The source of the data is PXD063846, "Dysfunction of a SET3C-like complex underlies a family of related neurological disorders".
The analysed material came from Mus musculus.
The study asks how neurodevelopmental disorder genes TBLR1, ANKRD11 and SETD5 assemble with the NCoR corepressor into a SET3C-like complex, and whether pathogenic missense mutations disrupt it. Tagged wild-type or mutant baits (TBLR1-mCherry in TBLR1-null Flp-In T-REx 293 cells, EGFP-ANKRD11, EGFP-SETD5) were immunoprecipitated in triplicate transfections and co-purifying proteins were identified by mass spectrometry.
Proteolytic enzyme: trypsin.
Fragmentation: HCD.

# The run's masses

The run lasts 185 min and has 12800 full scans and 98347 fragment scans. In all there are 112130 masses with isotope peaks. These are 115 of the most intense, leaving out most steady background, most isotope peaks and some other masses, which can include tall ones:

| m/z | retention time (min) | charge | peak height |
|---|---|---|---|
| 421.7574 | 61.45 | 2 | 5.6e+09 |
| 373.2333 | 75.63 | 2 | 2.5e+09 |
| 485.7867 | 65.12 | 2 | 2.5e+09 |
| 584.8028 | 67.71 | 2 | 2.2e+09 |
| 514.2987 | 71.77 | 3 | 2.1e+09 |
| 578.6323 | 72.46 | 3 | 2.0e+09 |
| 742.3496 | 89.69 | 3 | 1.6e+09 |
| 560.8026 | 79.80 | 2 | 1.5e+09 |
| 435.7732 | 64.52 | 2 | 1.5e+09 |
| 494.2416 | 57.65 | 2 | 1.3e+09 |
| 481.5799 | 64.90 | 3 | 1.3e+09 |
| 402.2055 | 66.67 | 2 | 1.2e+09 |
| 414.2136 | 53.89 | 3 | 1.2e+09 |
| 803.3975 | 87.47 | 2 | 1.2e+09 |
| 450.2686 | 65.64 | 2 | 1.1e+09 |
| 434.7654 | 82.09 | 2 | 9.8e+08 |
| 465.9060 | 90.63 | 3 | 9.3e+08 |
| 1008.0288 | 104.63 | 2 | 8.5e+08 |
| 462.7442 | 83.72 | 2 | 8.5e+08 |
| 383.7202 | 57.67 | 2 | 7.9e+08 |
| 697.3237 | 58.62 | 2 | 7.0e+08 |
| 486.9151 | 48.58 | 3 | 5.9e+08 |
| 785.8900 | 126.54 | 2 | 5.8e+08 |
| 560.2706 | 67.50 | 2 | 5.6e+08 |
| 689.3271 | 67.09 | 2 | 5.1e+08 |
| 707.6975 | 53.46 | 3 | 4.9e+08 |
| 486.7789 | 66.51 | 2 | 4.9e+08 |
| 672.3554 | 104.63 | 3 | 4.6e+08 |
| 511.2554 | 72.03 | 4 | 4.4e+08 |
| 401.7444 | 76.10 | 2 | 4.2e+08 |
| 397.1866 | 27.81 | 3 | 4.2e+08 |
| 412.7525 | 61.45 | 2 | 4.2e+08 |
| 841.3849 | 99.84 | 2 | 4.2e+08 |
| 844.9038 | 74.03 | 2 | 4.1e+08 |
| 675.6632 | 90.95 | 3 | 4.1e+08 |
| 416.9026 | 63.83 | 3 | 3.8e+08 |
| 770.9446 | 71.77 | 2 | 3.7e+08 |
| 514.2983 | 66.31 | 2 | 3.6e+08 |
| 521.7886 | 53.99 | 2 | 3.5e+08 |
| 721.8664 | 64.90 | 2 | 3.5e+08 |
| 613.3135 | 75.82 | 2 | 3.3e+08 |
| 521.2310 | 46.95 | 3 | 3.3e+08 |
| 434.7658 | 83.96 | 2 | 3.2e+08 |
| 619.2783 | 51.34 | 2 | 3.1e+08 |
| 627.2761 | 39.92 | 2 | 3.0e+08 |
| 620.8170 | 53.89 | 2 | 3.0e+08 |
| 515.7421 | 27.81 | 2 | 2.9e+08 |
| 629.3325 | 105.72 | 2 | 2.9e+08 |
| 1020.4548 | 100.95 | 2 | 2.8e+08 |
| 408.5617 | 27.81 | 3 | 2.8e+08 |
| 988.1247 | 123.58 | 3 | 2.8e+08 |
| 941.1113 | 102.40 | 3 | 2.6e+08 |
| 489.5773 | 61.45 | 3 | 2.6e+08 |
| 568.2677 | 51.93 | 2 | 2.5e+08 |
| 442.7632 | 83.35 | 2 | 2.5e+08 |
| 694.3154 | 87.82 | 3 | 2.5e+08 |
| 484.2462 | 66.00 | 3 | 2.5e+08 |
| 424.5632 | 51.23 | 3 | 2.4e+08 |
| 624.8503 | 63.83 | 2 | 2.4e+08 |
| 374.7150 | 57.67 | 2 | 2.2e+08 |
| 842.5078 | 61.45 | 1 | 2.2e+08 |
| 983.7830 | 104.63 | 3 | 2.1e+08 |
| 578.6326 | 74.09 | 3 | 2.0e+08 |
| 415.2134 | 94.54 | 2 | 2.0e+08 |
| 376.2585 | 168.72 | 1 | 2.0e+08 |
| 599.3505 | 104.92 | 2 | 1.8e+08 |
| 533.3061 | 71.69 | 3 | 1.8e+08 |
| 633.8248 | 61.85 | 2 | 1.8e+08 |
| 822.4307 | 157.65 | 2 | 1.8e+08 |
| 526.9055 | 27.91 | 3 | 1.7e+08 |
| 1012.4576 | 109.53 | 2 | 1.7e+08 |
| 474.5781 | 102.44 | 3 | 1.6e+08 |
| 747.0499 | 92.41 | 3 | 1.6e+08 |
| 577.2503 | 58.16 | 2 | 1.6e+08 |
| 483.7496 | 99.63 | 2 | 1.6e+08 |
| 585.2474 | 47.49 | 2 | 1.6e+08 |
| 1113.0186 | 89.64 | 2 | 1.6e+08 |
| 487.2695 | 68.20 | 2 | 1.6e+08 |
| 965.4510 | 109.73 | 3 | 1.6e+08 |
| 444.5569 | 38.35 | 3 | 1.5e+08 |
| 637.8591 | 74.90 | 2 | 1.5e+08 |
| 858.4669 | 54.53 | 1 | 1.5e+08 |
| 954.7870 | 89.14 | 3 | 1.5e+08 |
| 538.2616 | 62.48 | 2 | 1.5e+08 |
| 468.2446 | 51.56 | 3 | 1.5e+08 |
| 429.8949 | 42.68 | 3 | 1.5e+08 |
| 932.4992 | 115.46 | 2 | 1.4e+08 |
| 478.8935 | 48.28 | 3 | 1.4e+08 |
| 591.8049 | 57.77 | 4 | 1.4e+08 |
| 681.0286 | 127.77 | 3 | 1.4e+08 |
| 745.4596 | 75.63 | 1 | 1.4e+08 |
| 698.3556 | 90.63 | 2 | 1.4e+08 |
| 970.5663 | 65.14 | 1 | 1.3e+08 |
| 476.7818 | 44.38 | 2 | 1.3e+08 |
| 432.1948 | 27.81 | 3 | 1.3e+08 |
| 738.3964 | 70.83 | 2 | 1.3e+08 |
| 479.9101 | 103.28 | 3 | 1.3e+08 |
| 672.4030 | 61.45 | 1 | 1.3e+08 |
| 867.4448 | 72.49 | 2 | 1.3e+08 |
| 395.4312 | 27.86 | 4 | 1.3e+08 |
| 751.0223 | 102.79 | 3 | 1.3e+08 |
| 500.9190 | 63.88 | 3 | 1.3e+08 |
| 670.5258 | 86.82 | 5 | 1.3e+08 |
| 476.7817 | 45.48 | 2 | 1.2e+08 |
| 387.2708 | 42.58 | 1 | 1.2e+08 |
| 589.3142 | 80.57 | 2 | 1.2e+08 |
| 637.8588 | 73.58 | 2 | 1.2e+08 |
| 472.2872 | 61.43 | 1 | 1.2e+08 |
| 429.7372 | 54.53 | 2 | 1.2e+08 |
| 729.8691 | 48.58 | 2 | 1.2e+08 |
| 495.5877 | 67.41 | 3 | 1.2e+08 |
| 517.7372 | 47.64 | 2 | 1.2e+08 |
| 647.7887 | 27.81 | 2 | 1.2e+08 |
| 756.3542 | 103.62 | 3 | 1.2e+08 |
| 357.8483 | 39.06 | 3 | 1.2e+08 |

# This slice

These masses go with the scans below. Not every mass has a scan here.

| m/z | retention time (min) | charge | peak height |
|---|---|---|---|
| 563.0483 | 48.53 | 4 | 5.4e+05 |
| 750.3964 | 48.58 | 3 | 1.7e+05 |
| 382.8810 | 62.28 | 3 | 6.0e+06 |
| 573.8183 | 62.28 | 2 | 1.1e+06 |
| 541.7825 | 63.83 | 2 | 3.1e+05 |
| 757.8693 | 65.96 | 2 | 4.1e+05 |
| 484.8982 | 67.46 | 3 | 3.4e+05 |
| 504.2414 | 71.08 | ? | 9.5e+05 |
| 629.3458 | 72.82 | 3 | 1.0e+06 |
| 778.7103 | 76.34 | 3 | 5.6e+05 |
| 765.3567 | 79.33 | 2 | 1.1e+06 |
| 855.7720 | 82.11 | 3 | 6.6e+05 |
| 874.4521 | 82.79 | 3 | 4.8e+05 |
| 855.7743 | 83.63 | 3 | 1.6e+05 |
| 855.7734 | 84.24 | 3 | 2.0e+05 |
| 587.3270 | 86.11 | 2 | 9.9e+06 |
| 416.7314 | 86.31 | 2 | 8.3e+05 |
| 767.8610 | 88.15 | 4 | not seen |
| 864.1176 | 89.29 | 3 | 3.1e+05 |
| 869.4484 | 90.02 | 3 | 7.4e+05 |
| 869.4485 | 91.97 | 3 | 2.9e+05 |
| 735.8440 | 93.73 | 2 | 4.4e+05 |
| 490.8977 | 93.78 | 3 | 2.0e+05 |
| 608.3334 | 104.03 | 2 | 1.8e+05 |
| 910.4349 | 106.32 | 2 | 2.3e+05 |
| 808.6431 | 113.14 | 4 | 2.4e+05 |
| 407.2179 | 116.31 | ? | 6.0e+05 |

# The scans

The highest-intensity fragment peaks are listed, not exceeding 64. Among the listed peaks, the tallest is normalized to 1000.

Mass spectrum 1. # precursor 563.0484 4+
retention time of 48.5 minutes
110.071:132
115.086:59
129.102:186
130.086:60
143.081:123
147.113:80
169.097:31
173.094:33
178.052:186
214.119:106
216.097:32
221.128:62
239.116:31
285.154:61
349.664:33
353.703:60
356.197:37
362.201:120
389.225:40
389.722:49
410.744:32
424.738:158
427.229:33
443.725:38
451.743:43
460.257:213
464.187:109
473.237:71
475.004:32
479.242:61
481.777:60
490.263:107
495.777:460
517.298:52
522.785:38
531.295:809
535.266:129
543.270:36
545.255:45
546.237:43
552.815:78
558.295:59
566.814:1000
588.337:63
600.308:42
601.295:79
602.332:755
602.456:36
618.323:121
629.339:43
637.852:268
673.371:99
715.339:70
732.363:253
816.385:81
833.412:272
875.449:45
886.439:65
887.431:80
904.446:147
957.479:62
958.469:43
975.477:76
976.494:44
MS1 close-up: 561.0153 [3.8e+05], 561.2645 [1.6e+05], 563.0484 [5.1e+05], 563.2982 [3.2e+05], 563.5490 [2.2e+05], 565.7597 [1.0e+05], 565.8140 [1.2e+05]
ID: KLAQQHAAAAAAAAAATNQQGSAK - confident, 99%
Ions assigned: {"147.113": "y1", "362.201": "y4", "490.263": "y5", "618.323": "y6", "732.363": "y7", "833.412": "y8", "904.446": "y9", "975.477": "y10", "353.703": "b6 2+", "389.225": "b7 2+", "424.738": "b8 2+", "460.257": "b9 2+", "495.777": "b10 2+", "531.295": "b11 2+", "566.814": "b12 2+", "602.332": "b13 2+", "637.852": "b14 2+", "673.371": "b15 2+", "129.102": "y1-H2O", "130.086": "y1-NH3", "173.094": "y4-NH3 2+", "473.237": "y5-NH3", "600.308": "y6-H2O", "601.295": "y6-NH3", "715.339": "y7-NH3", "816.385": "y8-NH3", "886.439": "y9-H2O", "887.431": "y9-NH3", "443.725": "y9-H2O 2+", "957.479": "y10-H2O", "958.469": "y10-NH3", "479.242": "y10-H2O 2+", "451.743": "b9-NH3 2+", "522.785": "b11-NH3 2+", "558.295": "b12-NH3 2+", "629.339": "b14-NH3 2+", "115.086": "int(AA-CO)", "143.081": "int(AA)", "214.119": "int(AAA)", "216.097": "int(TN)", "285.154": "int(AAAA)", "110.071": "immonium H"}

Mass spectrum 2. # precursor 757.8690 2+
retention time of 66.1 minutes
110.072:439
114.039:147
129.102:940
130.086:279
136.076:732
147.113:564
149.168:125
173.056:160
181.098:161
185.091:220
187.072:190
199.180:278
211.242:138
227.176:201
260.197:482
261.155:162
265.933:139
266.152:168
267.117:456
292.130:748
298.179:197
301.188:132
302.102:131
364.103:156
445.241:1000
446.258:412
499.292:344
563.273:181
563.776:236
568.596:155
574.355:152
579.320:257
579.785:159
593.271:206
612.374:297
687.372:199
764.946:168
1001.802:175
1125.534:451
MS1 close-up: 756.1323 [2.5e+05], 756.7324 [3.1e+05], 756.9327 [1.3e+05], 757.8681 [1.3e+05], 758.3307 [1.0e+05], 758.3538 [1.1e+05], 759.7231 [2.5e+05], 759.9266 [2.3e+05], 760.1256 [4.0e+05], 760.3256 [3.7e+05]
ID: none found

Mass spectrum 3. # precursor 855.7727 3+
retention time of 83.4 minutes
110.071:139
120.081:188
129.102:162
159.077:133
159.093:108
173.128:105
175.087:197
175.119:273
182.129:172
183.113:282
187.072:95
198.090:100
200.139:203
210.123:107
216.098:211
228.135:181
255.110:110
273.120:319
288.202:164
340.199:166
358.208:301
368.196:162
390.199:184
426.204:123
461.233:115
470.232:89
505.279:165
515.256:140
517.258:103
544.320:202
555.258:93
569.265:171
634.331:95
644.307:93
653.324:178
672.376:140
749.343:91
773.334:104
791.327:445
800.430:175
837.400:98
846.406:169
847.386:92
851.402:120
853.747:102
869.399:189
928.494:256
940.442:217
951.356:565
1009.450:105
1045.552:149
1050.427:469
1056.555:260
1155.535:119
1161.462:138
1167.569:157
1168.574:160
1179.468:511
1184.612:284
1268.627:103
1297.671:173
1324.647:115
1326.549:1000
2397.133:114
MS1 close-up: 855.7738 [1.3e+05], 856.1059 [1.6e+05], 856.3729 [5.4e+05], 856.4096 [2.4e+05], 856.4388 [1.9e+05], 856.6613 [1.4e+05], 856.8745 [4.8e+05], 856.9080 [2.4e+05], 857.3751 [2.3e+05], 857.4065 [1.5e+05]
ID: SSHLEVSQ[Deamidated]ASQLLQQQQQQQLR - fairly confident, 95%
Ions assigned: {"175.119": "y1", "288.202": "y2", "544.320": "y4", "672.376": "y5", "800.430": "y6", "928.494": "y7", "1056.555": "y8", "1184.612": "y9", "653.324": "b6", "869.399": "b8", "940.442": "b9", "1155.535": "b11", "1268.627": "b12", "1167.569": "y9-NH3", "851.402": "b8-H2O", "426.204": "b8-H2O 2+", "1009.450": "b10-H2O", "569.265": "b11-H2O 2+", "110.071": "immonium H", "1168.574": "y9-NH3 iso1"}

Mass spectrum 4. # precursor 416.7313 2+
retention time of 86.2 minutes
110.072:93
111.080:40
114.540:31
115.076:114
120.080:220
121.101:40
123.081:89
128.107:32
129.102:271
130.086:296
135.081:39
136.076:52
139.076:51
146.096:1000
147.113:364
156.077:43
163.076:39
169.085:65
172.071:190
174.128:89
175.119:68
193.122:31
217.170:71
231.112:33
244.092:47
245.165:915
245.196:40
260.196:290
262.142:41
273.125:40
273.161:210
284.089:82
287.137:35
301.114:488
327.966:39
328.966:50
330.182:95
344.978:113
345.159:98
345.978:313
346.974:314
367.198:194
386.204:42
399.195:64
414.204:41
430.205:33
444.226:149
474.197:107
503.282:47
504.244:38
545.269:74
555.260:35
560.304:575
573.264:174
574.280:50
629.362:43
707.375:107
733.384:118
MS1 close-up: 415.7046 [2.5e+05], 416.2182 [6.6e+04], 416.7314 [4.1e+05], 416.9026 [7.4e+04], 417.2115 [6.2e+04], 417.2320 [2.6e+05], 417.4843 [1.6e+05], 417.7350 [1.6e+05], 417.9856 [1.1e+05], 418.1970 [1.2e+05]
ID: [Delta:H(2)C(2)]-VFGNEIK - fairly confident, 85%; alternatively something else - doubtful, 15%
Ions assigned: {"147.113": "y1", "260.196": "y2", "503.282": "y4", "560.304": "y5", "707.375": "y6", "273.161": "b2", "330.182": "b3", "444.226": "b4", "573.264": "b5", "129.102": "y1-H2O", "130.086": "y1-NH3", "555.260": "b5-H2O", "245.165": "a2", "545.269": "a5", "172.071": "int(GN)", "244.092": "int(NE)", "301.114": "int(GNE)", "120.080": "immonium F"}

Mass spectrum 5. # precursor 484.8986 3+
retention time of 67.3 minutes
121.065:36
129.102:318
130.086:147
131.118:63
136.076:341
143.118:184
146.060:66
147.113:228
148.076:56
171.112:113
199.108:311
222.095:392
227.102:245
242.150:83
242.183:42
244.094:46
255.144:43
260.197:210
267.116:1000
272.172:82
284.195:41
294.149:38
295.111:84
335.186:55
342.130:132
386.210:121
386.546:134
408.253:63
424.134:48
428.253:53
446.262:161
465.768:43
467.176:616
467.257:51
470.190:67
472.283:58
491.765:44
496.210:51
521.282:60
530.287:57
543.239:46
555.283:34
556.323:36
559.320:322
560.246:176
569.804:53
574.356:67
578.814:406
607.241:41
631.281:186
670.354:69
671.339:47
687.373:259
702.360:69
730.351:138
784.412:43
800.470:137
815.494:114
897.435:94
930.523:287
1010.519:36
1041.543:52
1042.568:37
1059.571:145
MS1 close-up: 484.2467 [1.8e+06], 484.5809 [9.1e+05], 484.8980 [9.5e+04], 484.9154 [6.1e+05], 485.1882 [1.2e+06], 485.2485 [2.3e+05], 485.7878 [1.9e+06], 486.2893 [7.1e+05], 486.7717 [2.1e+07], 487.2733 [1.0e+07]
ID: [Delta:H(2)C(2)]-RFDDAVVQSDM[Oxidation]K - doubtful, 35%; alternatively something else - leaning, 65%
Ions assigned: {"147.113": "y1", "294.149": "y2", "496.210": "y4", "560.246": "b4", "631.281": "b5", "730.351": "b6", "129.102": "y1-H2O", "130.086": "y1-NH3", "607.241": "y5-NH3", "702.360": "a6"}

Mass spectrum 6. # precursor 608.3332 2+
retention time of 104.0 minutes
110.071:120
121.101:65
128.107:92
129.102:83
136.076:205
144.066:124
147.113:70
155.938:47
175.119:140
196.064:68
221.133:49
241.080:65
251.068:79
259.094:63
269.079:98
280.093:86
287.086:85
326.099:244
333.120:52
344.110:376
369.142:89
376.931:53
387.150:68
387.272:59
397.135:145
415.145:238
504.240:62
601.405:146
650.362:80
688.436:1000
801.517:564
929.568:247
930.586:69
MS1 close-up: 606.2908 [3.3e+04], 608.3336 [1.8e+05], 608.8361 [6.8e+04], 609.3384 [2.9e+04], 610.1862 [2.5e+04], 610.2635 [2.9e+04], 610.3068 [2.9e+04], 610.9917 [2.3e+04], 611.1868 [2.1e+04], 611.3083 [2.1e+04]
ID: [Acetyl]-EDGAISTIVLR - leaning, 75%; alternatively something else - doubtful, 25%
Ions assigned: {"175.119": "y1", "387.272": "y3", "601.405": "y5", "688.436": "y6", "801.517": "y7", "929.568": "y9", "287.086": "b2", "344.110": "b3", "415.145": "b4", "269.079": "b2-H2O", "326.099": "b3-H2O", "397.135": "b4-H2O", "144.066": "a1", "259.094": "a2", "387.150": "a4"}

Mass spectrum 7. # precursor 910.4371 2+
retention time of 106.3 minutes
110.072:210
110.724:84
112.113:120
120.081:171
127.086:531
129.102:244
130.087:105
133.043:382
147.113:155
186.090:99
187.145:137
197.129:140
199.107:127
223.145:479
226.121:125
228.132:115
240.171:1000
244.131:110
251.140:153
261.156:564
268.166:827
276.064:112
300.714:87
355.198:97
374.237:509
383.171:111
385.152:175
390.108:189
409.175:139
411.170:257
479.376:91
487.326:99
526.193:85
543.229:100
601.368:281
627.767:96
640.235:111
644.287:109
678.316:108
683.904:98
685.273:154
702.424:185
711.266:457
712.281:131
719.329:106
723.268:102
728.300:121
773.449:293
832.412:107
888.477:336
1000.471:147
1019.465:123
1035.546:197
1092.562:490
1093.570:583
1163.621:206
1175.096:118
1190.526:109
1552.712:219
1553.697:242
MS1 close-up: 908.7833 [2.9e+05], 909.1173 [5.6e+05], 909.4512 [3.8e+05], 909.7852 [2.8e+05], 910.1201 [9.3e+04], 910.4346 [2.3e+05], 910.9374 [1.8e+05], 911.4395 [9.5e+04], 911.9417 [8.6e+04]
ID: none found

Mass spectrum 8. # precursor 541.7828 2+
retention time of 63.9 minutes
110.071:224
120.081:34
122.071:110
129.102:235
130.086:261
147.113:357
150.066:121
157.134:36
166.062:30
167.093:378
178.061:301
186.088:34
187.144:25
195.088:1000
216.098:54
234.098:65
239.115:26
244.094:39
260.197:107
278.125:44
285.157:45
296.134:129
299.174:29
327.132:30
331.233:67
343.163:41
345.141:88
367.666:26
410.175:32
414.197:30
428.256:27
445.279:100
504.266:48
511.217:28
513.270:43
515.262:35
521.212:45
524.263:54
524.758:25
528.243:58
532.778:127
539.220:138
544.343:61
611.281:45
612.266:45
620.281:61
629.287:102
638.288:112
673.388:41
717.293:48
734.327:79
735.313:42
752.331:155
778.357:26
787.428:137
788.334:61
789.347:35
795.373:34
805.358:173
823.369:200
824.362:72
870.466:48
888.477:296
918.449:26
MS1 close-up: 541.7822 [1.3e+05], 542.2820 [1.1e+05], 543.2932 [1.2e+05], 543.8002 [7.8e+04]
ID: GHTNEVNAIK - confident, 99%
Ions assigned: {"147.113": "y1", "260.197": "y2", "331.233": "y3", "445.279": "y4", "544.343": "y5", "673.388": "y6", "787.428": "y7", "888.477": "y8", "513.270": "y9 2+", "195.088": "b2", "296.134": "b3", "410.175": "b4", "539.220": "b5", "638.288": "b6", "752.331": "b7", "823.369": "b8", "129.102": "y1-H2O", "130.086": "y1-NH3", "870.466": "y8-H2O", "504.266": "y9-H2O 2+", "278.125": "b3-H2O", "521.212": "b5-H2O", "620.281": "b6-H2O", "734.327": "b7-H2O", "735.313": "b7-NH3", "367.666": "b7-H2O 2+", "805.358": "b8-H2O", "918.449": "b9-H2O", "167.093": "a2", "795.373": "a8", "532.778": "precursor-H2O 2+", "186.088": "int(NA)", "216.098": "int(TN)", "239.115": "int(HT)", "244.094": "int(NE)", "285.157": "int(VNA)", "327.132": "int(TNE-H2O)", "343.163": "int(NEV)", "345.141": "int(TNE)", "414.197": "int(EVNA)", "110.071": "immonium H"}

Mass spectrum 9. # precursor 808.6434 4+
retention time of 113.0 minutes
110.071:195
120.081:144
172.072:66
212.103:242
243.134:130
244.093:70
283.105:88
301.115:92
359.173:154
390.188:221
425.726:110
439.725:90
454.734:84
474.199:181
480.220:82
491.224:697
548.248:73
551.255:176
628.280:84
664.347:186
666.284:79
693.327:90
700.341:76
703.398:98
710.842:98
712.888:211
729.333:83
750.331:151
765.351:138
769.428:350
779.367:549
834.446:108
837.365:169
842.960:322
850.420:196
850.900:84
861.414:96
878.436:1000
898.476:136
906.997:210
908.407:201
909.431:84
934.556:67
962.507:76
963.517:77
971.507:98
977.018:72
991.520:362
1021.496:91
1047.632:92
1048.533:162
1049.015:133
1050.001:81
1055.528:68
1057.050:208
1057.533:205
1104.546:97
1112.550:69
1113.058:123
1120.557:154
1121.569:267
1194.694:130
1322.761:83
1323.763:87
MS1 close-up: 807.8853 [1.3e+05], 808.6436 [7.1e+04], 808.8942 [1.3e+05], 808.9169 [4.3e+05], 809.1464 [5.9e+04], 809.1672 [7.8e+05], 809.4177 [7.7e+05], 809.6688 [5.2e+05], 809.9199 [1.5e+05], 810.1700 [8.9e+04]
ID: LRGHESEVFIC[Carbamidomethyl]AWNPVSDLLASGSGDSTAR - fairly confident, 90%
Ions assigned: {"693.327": "y7", "750.331": "y8", "837.365": "y9", "908.407": "y10", "1021.496": "y11", "454.734": "b8 2+", "1055.528": "b9", "700.341": "b12 2+", "850.420": "b14 2+", "110.071": "immonium H", "120.081": "immonium F"}

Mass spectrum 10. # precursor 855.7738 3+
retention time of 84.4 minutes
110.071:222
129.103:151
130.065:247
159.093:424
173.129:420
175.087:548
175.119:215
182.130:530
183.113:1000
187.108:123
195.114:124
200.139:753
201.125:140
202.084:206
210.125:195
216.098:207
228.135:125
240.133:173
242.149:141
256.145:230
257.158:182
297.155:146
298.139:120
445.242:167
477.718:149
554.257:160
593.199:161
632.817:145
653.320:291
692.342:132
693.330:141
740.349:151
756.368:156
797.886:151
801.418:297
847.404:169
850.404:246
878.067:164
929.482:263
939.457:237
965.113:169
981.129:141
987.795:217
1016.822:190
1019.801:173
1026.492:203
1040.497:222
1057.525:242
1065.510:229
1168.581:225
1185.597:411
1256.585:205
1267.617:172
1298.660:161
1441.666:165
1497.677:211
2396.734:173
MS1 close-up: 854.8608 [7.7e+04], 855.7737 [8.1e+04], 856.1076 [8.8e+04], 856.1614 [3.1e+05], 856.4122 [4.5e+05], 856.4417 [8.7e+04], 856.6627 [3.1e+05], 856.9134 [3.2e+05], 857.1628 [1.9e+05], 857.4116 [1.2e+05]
ID: SSHLEVSQASQLLQQQQ[Deamidated]QQQLR - doubtful, 25%; alternatively SSHLEVSQASQLLQQQQQQ[Deamidated]QLR - doubtful, 25%; alternatively SSHLEVSQASQLLQQQQQ[Deamidated]QQLR - doubtful, 25%; alternatively SSHLEVSQASQLLQQQQQQQ[Deamidated]LR - doubtful, 20%
Ions assigned, taking the likeliest candidate: {"175.119": "y1", "801.418": "y6", "929.482": "y7", "1057.525": "y8", "1185.597": "y9", "1298.660": "y10", "554.257": "b5", "653.320": "b6", "740.349": "b7", "939.457": "b9", "1026.492": "b10", "1267.617": "b12", "1040.497": "y8-NH3", "1168.581": "y9-NH3", "850.404": "b8-H2O", "110.071": "immonium H"}

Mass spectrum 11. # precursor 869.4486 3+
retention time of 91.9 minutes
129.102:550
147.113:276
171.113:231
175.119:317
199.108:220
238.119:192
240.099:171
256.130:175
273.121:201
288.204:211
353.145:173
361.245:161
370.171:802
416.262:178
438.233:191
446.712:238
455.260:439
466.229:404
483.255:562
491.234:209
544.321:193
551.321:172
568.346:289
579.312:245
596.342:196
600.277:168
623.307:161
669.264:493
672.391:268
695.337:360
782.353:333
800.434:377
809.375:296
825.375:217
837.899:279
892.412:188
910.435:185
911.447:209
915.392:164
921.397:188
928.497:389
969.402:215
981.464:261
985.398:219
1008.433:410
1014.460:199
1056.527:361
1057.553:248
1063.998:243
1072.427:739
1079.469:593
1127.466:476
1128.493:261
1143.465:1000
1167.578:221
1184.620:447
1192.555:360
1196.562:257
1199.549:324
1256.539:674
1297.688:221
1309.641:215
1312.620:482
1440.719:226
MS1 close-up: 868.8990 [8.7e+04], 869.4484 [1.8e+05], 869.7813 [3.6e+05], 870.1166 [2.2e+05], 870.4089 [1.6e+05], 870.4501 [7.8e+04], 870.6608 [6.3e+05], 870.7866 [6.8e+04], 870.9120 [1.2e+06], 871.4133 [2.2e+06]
ID: unknown

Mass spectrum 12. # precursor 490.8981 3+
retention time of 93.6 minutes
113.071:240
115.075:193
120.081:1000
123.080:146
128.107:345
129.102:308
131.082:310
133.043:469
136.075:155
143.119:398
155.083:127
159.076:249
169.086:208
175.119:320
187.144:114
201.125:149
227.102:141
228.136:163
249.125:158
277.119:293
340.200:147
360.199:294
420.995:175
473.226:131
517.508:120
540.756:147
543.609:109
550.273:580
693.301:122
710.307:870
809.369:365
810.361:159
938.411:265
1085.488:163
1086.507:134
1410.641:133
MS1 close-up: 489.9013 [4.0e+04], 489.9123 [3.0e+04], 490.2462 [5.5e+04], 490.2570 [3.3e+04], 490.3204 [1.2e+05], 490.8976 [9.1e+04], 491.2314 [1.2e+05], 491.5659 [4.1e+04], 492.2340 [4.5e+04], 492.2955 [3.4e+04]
ID: GTGGIFEVC[Carbamidomethyl]W[Trp->Kynurenin]NAR - fairly confident, 90%
Ions assigned: {"175.119": "y1", "360.199": "y3", "550.273": "y4", "710.307": "y5", "809.369": "y6", "938.411": "y7", "1085.488": "y8", "159.076": "b2", "131.082": "a2", "228.136": "int(GGI)", "249.125": "int(FE-CO)", "277.119": "int(FE)", "120.081": "immonium F", "133.043": "immonium C(cam)"}

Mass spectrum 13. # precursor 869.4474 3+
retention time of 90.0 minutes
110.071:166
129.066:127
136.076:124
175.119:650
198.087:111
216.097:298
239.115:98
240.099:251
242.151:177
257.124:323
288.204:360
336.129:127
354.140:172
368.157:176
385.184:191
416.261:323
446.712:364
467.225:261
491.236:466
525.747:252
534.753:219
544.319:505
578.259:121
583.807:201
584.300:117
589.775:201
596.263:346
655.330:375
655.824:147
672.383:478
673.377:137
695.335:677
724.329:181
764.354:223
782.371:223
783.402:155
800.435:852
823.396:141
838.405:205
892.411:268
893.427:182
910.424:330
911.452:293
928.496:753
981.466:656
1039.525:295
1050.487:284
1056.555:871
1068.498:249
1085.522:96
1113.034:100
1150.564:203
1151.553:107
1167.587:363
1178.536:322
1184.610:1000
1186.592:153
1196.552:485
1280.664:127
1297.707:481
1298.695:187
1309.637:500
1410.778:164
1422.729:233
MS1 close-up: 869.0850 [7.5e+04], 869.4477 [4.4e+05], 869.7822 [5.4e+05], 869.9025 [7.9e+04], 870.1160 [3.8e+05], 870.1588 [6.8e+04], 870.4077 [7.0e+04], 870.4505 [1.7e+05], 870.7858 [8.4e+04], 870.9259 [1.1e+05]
Relative to scan 3, the neutral mass is about 41.02 Da heavier. Recurring here: scan 3's y1, y2, y4, y5, y6, y7, y8 and y9. Moved by the same mass: scan 3's b8 to 910.424, b9 to 981.466, b11 to 1196.552, b12 to 1309.637.
ID: [Acetyl]-SSHLEVSQASQLLQQQQQQQLR - leaning, 65%; alternatively something else - doubtful, 35%
Ions assigned: {"175.119": "y1", "288.204": "y2", "416.261": "y3", "544.319": "y4", "672.383": "y5", "800.435": "y6", "928.496": "y7", "1056.555": "y8", "1184.610": "y9", "1297.707": "y10", "1410.778": "y11", "354.140": "b3", "467.225": "b4", "596.263": "b5", "695.335": "b6", "782.371": "b7", "910.424": "b8", "981.466": "b9", "491.236": "b9 2+", "1068.498": "b10", "534.753": "b10 2+", "1196.552": "b11", "1309.637": "b12", "655.330": "b12 2+", "1422.729": "b13", "783.402": "y6-NH3", "1039.525": "y8-NH3", "1167.587": "y9-NH3", "584.300": "y9-NH3 2+", "1280.664": "y10-NH3", "336.129": "b3-H2O", "578.259": "b5-H2O", "764.354": "b7-H2O", "892.411": "b8-H2O", "446.712": "b8-H2O 2+", "1050.487": "b10-H2O", "525.747": "b10-H2O 2+", "1178.536": "b11-H2O", "589.775": "b11-H2O 2+", "1151.553": "b20-NH3 2+", "198.087": "int(SQ-H2O)", "216.097": "int(SQ)", "242.151": "int(QL)", "257.124": "int(QQ)", "385.184": "int(QQQ)", "110.071": "immonium H"}

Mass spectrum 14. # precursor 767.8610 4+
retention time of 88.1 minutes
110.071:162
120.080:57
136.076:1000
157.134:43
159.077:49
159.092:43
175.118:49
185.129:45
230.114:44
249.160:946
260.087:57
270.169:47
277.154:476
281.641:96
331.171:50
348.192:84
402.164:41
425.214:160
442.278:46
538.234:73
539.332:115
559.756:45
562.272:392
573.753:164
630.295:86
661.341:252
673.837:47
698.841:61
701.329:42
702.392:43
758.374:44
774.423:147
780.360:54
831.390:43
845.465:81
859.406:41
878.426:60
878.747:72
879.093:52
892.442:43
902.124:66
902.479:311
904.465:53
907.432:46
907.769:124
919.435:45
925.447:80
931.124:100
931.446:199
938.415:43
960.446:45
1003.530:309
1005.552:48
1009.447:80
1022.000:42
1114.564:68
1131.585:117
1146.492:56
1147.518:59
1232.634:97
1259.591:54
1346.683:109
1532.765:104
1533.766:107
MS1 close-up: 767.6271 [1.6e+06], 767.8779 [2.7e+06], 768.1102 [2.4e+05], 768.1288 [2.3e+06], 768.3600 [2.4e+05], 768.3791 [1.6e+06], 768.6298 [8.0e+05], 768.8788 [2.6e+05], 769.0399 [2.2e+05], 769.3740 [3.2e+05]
ID: SGDAAIVDM[Oxidation]VPGK[Carbamidomethyl]PMC[Carbamidomethyl]VESFSDYPPLGR - doubtful, 15%; alternatively SGDAAIVDM[Oxidation]VPGKPM[Carbamidomethyl]C[Carbamidomethyl]VESFSDYPPLGR - doubtful, 5%; alternatively SGDAAIVD[Carbamidomethyl]MVPGKPM[Oxidation]C[Carbamidomethyl]VESFSDYPPLGR - doubtful, 5%; alternatively SGDAAIVDM[Oxidation]VPGKPMC[Carbamidomethyl]VE[Carbamidomethyl]SFSDYPPLGR - doubtful, 5%; alternatively something else - leaning, 70%
Ions assigned, taking the likeliest candidate: {"175.118": "y1", "442.278": "y4", "539.332": "y5", "270.169": "y5 2+", "702.392": "y6", "904.465": "y8", "260.087": "b3", "402.164": "b5", "1009.447": "b19 2+", "120.080": "immonium F", "136.076": "immonium Y"}

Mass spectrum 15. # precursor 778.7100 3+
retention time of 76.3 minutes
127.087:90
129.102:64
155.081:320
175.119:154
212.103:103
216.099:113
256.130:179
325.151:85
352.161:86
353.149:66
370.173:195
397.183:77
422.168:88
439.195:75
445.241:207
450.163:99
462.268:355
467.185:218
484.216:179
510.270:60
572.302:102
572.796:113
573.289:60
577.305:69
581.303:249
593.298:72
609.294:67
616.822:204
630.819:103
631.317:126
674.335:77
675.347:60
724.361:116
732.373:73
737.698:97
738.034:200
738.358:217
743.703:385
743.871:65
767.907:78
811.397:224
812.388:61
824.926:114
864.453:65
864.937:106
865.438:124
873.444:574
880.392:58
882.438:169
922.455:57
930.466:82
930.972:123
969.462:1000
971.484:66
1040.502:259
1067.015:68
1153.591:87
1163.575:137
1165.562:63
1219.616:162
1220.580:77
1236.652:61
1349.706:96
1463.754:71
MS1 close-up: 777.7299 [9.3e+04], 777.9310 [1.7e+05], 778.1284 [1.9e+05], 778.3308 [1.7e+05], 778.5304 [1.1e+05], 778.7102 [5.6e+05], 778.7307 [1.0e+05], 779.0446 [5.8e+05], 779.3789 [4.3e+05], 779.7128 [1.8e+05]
ID: GPGTNNPNANLMLASASFDSTVR - confident, 99%
Ions assigned: {"175.119": "y1", "462.268": "y4", "724.361": "y6", "811.397": "y7", "882.438": "y8", "969.462": "y9", "1040.502": "y10", "1153.591": "y11", "155.081": "b2", "212.103": "b3", "445.241": "y4-NH3", "127.087": "a2", "256.130": "int(PGT)", "370.173": "int(PGTN)", "397.183": "int(NPNA)", "484.216": "int(PGTNN)", "510.270": "int(PNANL)"}

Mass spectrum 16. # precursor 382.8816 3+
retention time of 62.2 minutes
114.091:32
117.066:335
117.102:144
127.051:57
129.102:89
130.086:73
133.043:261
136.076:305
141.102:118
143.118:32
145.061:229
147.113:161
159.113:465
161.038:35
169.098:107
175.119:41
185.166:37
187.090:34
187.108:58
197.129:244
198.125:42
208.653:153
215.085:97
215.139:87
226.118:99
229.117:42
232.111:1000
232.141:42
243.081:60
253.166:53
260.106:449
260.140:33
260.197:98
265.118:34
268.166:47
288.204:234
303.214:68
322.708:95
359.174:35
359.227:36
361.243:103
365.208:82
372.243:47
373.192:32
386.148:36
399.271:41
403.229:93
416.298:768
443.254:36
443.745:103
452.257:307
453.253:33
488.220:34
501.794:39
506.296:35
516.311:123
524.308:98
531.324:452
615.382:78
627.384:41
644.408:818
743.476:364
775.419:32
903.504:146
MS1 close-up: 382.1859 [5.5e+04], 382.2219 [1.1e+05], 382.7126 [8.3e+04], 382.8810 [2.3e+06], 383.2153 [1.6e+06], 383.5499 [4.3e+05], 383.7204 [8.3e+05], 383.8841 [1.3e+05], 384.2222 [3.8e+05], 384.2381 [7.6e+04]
ID: GSVC[Carbamidomethyl]VLDLRK - confident, 99%
Ions assigned: {"147.113": "y1", "303.214": "y2", "416.298": "y3", "208.653": "y3 2+", "531.324": "y4", "644.408": "y5", "322.708": "y5 2+", "743.476": "y6", "372.243": "y6 2+", "903.504": "y7", "452.257": "y7 2+", "501.794": "y8 2+", "145.061": "b2", "129.102": "y1-H2O", "130.086": "y1-NH3", "399.271": "y3-NH3", "627.384": "y5-NH3", "443.254": "y7-H2O 2+", "443.745": "y7-NH3 2+", "127.051": "b2-H2O", "226.118": "b3-H2O", "386.148": "b4-H2O", "117.066": "a2", "159.113": "int(SV-CO)", "169.098": "int(SV-H2O)", "187.108": "int(SV)", "229.117": "int(LD)", "232.111": "int(VC[Carbamidomethyl]-CO)", "260.106": "int(VC[Carbamidomethyl])", "359.174": "int(VC[Carbamidomethyl]V)", "373.192": "int(C[Carbamidomethyl]VL)", "488.220": "int(C[Carbamidomethyl]VLD)", "133.043": "immonium C(cam)"}

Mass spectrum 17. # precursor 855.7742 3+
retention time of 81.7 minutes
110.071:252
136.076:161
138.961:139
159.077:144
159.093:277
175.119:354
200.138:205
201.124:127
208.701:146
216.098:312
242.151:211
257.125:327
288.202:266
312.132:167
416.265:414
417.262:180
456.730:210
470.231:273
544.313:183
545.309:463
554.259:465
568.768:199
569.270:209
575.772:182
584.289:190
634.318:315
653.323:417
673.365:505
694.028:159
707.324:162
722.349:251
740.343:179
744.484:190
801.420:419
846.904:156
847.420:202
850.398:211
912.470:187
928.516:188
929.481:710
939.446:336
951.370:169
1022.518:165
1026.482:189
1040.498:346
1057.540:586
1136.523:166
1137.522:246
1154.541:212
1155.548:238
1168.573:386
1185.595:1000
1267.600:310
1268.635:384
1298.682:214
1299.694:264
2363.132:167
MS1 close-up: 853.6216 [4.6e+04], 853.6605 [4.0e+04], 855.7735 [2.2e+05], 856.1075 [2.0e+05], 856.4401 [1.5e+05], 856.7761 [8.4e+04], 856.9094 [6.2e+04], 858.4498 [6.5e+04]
The same precursor as scan 3, but 2 min earlier. A modification may sit on another residue here, which would move the fragments between the two sites. Recurring here: scan 3's b6, y1 and y2.
ID: SSHLEVSQASQLLQQQQQQ[Deamidated]QLR - tentative, 60%; alternatively SSHLEVSQASQLLQQQQQ[Deamidated]QQLR - doubtful, 20%; alternatively SSHLEVSQASQLLQQQQQQQ[Deamidated]LR - doubtful, 15%
Ions assigned, taking the likeliest candidate: {"175.119": "y1", "288.202": "y2", "416.265": "y3", "545.309": "y4", "673.365": "y5", "801.420": "y6", "929.481": "y7", "1057.540": "y8", "1185.595": "y9", "1298.682": "y10", "312.132": "b3", "554.259": "b5", "653.323": "b6", "939.446": "b9", "470.231": "b9 2+", "1026.482": "b10", "1154.541": "b11", "634.318": "b12 2+", "912.470": "y7-NH3", "456.730": "y7-NH3 2+", "1040.498": "y8-NH3", "1168.573": "y9-NH3", "722.349": "b7-H2O", "850.398": "b8-H2O", "1136.523": "b11-H2O", "1137.522": "b11-NH3", "568.768": "b11-H2O 2+", "569.270": "b11-NH3 2+", "159.077": "int(AS)", "216.098": "int(SQ)", "242.151": "int(QL)", "257.125": "int(QQ)", "110.071": "immonium H", "1155.548": "b11 iso1", "1299.694": "y10 iso1"}

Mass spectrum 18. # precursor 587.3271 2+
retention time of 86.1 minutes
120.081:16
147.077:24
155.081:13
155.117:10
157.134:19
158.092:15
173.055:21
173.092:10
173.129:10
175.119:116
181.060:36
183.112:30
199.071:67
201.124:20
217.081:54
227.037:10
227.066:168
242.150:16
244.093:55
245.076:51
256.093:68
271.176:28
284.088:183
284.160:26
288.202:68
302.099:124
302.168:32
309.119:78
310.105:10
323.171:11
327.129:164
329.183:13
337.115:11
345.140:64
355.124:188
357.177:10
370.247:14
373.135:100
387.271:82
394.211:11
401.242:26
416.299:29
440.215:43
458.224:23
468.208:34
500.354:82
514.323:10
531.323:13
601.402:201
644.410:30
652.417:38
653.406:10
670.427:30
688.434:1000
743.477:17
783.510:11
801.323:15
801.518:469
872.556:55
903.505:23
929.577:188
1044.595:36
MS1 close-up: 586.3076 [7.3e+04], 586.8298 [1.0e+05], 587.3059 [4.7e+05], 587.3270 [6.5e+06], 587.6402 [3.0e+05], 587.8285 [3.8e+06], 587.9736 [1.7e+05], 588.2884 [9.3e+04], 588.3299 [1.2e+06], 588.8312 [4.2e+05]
ID: EDGAISTIVLR - confident, 99%
Ions assigned: {"175.119": "y1", "288.202": "y2", "387.271": "y3", "500.354": "y4", "601.402": "y5", "688.434": "y6", "801.518": "y7", "872.556": "y8", "929.577": "y9", "1044.595": "y10", "245.076": "b2", "302.099": "b3", "373.135": "b4", "158.092": "y1-NH3", "271.176": "y2-NH3", "370.247": "y3-NH3", "670.427": "y6-H2O", "783.510": "y7-H2O", "227.066": "b2-H2O", "284.088": "b3-H2O", "355.124": "b4-H2O", "468.208": "b5-H2O", "217.081": "a2", "345.140": "a4", "173.055": "int(DG)", "173.129": "int(IS-CO)", "183.112": "int(IS-H2O)", "201.124": "int(IS)", "242.150": "int(GAI)", "244.093": "int(DGA)", "284.160": "int(IST-H2O)", "302.168": "int(IST)", "329.183": "int(GAIS)", "357.177": "int(DGAI)", "401.242": "int(STIV)"}

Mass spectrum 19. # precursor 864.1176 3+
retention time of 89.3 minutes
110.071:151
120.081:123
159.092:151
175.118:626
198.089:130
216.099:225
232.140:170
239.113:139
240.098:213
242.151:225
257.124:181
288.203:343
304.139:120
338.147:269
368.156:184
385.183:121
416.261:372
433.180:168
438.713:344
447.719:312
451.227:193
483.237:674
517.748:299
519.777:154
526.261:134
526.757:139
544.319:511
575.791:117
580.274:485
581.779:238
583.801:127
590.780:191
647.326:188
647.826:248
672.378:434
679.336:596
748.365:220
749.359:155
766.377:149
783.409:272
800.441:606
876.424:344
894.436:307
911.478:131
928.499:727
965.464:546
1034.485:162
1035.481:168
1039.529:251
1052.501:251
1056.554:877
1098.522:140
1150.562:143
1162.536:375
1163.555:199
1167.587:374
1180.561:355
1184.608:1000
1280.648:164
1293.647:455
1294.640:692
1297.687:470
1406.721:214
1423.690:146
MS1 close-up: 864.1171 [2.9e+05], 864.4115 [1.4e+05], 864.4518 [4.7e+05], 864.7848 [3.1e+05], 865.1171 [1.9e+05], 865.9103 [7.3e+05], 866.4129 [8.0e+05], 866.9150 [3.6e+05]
ID: [Delta:H(2)C(2)]-SSHLEVSQASQLLQQQQQQQLR - tentative, 50%; alternatively something else - tentative, 50%
Ions assigned: {"175.118": "y1", "288.203": "y2", "416.261": "y3", "544.319": "y4", "672.378": "y5", "800.441": "y6", "928.499": "y7", "1056.554": "y8", "1184.608": "y9", "1297.687": "y10", "338.147": "b3", "451.227": "b4", "580.274": "b5", "679.336": "b6", "766.377": "b7", "894.436": "b8", "447.719": "b8 2+", "965.464": "b9", "483.237": "b9 2+", "1052.501": "b10", "526.757": "b10 2+", "1180.561": "b11", "590.780": "b11 2+", "1293.647": "b12", "647.326": "b12 2+", "1406.721": "b13", "783.409": "y6-NH3", "911.478": "y7-NH3", "1039.529": "y8-NH3", "1167.587": "y9-NH3", "1280.648": "y10-NH3", "748.365": "b7-H2O", "876.424": "b8-H2O", "438.713": "b8-H2O 2+", "1034.485": "b10-H2O", "1035.481": "b10-NH3", "517.748": "b10-H2O 2+", "1162.536": "b11-H2O", "1163.555": "b11-NH3", "581.779": "b11-H2O 2+", "198.089": "int(SQ-H2O)", "216.099": "int(SQ)", "242.151": "int(QL)", "257.124": "int(QQ)", "385.183": "int(QQQ)", "110.071": "immonium H", "647.826": "b12 2+ iso1", "1294.640": "b12 iso1"}

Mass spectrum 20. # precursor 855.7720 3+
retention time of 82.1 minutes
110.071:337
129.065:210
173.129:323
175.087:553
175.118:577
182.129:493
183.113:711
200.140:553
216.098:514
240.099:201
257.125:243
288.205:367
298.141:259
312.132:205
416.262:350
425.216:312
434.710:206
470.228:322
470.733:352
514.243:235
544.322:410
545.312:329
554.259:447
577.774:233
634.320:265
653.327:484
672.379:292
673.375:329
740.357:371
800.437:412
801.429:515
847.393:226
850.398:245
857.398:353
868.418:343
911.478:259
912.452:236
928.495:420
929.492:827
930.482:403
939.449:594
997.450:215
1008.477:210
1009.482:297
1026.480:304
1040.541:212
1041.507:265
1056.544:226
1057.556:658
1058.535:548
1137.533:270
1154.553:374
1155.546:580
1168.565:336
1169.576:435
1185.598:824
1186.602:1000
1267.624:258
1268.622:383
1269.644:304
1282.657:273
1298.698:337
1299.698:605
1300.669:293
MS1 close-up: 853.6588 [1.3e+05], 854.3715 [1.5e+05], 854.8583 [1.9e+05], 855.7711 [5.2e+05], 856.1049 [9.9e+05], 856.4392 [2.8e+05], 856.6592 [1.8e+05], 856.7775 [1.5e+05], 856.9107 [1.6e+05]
ID: SSHLEVSQASQLLQQ[Deamidated]QQQQQLR - doubtful, 35%; alternatively SSHLEVSQASQLLQQQQ[Deamidated]QQQLR - doubtful, 25%; alternatively SSHLEVSQASQLLQQQ[Deamidated]QQQQLR - doubtful, 20%; alternatively SSHLEVSQASQLLQ[Deamidated]QQQQQQLR - doubtful, 10%
Ions assigned, taking the likeliest candidate: {"175.118": "y1", "288.205": "y2", "416.262": "y3", "544.322": "y4", "672.379": "y5", "800.437": "y6", "928.495": "y7", "1057.556": "y8", "1185.598": "y9", "1298.698": "y10", "312.132": "b3", "425.216": "b4", "554.259": "b5", "653.327": "b6", "740.357": "b7", "868.418": "b8", "434.710": "b8 2+", "939.449": "b9", "470.228": "b9 2+", "1026.480": "b10", "1154.553": "b11", "577.774": "b11 2+", "1267.624": "b12", "634.320": "b12 2+", "911.478": "y7-NH3", "1168.565": "y9-NH3", "850.398": "b8-H2O", "1008.477": "b10-H2O", "1137.533": "b11-NH3", "216.098": "int(SQ)", "257.125": "int(QQ)", "110.071": "immonium H", "470.733": "b9 2+ iso1", "1169.576": "y9-NH3 iso1", "1186.602": "y9 iso1", "1268.622": "b12 iso1"}

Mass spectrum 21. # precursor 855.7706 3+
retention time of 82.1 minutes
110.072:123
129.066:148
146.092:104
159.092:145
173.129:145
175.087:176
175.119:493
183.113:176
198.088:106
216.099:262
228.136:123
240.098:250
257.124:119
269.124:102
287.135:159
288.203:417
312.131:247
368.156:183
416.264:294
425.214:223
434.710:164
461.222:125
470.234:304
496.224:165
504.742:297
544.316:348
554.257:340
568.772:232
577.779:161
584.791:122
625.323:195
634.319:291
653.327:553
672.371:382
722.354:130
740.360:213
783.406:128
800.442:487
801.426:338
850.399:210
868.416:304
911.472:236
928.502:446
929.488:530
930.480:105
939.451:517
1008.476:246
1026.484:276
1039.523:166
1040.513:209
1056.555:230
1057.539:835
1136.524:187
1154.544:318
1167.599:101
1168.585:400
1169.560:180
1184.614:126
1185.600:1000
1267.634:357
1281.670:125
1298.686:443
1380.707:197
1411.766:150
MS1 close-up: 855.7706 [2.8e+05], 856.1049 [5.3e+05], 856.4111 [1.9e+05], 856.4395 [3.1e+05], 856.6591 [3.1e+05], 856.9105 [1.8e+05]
Same precursor as scan 3. A modification may sit on another residue here, which would move the fragments between the two sites. The peaks in common include that scan's b6, y1, y2, y4, y5, y6 and y7.
ID: SSHLEVSQASQLLQQ[Deamidated]QQQQQLR - tentative, 55%; alternatively SSHLEVSQASQLLQQQ[Deamidated]QQQQLR - doubtful, 30%; alternatively SSHLEVSQASQLLQQQQ[Deamidated]QQQLR - doubtful, 5%
Ions assigned, taking the likeliest candidate: {"175.119": "y1", "288.203": "y2", "416.264": "y3", "544.316": "y4", "672.371": "y5", "800.442": "y6", "928.502": "y7", "1057.539": "y8", "1185.600": "y9", "1298.686": "y10", "1411.766": "y11", "312.131": "b3", "425.214": "b4", "554.257": "b5", "653.327": "b6", "740.360": "b7", "868.416": "b8", "434.710": "b8 2+", "939.451": "b9", "470.234": "b9 2+", "1026.484": "b10", "1154.544": "b11", "577.779": "b11 2+", "1267.634": "b12", "634.319": "b12 2+", "1380.707": "b13", "783.406": "y6-NH3", "911.472": "y7-NH3", "1040.513": "y8-NH3", "1168.585": "y9-NH3", "584.791": "y9-NH3 2+", "1281.670": "y10-NH3", "722.354": "b7-H2O", "850.399": "b8-H2O", "461.222": "b9-H2O 2+", "1008.476": "b10-H2O", "504.742": "b10-H2O 2+", "1136.524": "b11-H2O", "568.772": "b11-H2O 2+", "198.088": "int(SQ-H2O)", "216.099": "int(SQ)", "257.124": "int(QQ)", "269.124": "int(SQA-H2O)", "287.135": "int(SQA)", "110.072": "immonium H"}

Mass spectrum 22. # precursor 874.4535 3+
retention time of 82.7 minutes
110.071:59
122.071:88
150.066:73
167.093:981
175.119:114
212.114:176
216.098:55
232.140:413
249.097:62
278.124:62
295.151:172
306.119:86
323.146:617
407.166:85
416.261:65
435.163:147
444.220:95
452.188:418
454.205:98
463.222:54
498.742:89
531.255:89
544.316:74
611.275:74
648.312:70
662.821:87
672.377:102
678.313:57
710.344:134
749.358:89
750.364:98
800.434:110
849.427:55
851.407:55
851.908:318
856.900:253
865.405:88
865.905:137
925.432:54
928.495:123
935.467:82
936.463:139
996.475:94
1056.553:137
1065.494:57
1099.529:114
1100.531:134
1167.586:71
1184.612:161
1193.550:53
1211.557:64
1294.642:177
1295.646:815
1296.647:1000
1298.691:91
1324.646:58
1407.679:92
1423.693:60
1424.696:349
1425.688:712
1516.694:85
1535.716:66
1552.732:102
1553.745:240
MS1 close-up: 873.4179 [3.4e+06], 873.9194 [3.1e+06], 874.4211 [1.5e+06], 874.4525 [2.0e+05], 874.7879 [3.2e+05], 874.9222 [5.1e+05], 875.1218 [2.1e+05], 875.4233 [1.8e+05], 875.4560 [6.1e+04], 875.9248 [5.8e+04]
ID: SSH[Carbamidomethyl]LEVSQASQLLQQQQQQQLR - tentative, 40%; alternatively SSHLE[Carbamidomethyl]VSQASQLLQQQQQQQLR - doubtful, 15%; alternatively [Carbamidomethyl]-SSHLEVSQASQLLQQQQQQQLR - doubtful, 10%; alternatively something else - doubtful, 35%
Ions assigned, taking the likeliest candidate: {"175.119": "y1", "416.261": "y3", "544.316": "y4", "672.377": "y5", "800.434": "y6", "928.495": "y7", "1056.553": "y8", "1184.612": "y9", "611.275": "b5", "710.344": "b6", "925.432": "b8", "463.222": "b8 2+", "996.475": "b9", "498.742": "b9 2+", "1211.557": "b11", "1324.646": "b12", "662.821": "b12 2+", "1167.586": "b20 2+", "1065.494": "b10-H2O", "1193.550": "b11-H2O", "1296.647": "a12", "110.071": "immonium H"}

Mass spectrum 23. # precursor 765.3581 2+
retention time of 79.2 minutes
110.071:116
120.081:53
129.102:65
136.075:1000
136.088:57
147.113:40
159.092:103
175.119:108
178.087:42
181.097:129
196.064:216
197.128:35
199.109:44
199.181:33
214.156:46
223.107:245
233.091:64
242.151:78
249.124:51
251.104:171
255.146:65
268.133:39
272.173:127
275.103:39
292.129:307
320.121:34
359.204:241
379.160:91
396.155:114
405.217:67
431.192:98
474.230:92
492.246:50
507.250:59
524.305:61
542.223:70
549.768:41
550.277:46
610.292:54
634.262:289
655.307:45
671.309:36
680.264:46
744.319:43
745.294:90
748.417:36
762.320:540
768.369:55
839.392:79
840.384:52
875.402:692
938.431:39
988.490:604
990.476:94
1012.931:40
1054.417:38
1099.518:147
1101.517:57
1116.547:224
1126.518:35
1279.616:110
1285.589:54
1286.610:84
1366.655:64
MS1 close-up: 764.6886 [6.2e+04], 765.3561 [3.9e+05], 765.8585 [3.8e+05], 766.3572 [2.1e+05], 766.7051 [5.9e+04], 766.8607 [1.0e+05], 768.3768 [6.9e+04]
ID: YSYQLLQC[Carbamidomethyl]DSPR - confident, 99%
Ions assigned: {"175.119": "y1", "272.173": "y2", "359.204": "y3", "474.230": "y4", "634.262": "y5", "762.320": "y6", "875.402": "y7", "988.490": "y8", "1116.547": "y9", "1279.616": "y10", "1366.655": "y11", "251.104": "b2", "542.223": "b4", "655.307": "b5", "255.146": "y2-NH3", "744.319": "y6-H2O", "745.294": "y6-NH3", "1099.518": "y9-NH3", "549.768": "y9-H2O 2+", "233.091": "b2-H2O", "396.155": "b3-H2O", "223.107": "a2", "214.156": "int(QL-CO)", "242.151": "int(QL)", "292.129": "int(YQ)", "379.160": "int(SYQ)", "405.217": "int(YQL)", "492.246": "int(SYQL)", "136.075": "immonium Y"}

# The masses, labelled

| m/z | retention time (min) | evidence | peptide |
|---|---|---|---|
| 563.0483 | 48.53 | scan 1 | KLAQQHAAAAAAAAAATNQQGSAK |
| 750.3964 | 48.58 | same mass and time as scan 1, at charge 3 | KLAQQHAAAAAAAAAATNQQGSAK |
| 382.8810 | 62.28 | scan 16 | GSVC[Carbamidomethyl]VLDLRK |
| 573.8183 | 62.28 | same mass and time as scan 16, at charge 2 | GSVC[Carbamidomethyl]VLDLRK |
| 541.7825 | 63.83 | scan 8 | GHTNEVNAIK |
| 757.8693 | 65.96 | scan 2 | not assigned |
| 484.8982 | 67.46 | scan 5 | [Delta:H(2)C(2)]-RFDDAVVQSDM[Oxidation]K (only a guess) |
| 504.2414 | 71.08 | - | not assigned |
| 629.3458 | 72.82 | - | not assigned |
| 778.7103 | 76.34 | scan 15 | GPGTNNPNANLMLASASFDSTVR |
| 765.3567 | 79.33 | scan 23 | YSYQLLQC[Carbamidomethyl]DSPR |
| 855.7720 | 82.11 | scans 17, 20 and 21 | SSHLEVSQASQLLQQQQQQ[Deamidated]QLR (site uncertain) |
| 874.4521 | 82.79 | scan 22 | SSH[Carbamidomethyl]LEVSQASQLLQQQQQQQLR (only a guess) |
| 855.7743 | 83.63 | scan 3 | SSHLEVSQ[Deamidated]ASQLLQQQQQQQLR |
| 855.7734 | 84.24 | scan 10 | SSHLEVSQASQLLQQQQ[Deamidated]QQQLR (site uncertain) |
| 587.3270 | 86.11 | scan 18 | EDGAISTIVLR |
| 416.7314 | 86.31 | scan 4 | [Delta:H(2)C(2)]-VFGNEIK |
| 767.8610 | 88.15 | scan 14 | SGDAAIVDM[Oxidation]VPGK[Carbamidomethyl]PMC[Carbamidomethyl]VESFSDYPPLGR (only a guess) |
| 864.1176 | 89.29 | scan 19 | [Delta:H(2)C(2)]-SSHLEVSQASQLLQQQQQQQLR (only a guess) |
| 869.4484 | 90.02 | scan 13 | [Acetyl]-SSHLEVSQASQLLQQQQQQQLR (uncertain) |
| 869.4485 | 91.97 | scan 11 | not assigned |
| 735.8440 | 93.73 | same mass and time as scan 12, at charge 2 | GTGGIFEVC[Carbamidomethyl]W[Trp->Kynurenin]NAR |
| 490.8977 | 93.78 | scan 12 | GTGGIFEVC[Carbamidomethyl]W[Trp->Kynurenin]NAR |
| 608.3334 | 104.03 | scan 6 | [Acetyl]-EDGAISTIVLR (uncertain) |
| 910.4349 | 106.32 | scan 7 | not assigned |
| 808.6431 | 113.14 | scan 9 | LRGHESEVFIC[Carbamidomethyl]AWNPVSDLLASGSGDSTAR |
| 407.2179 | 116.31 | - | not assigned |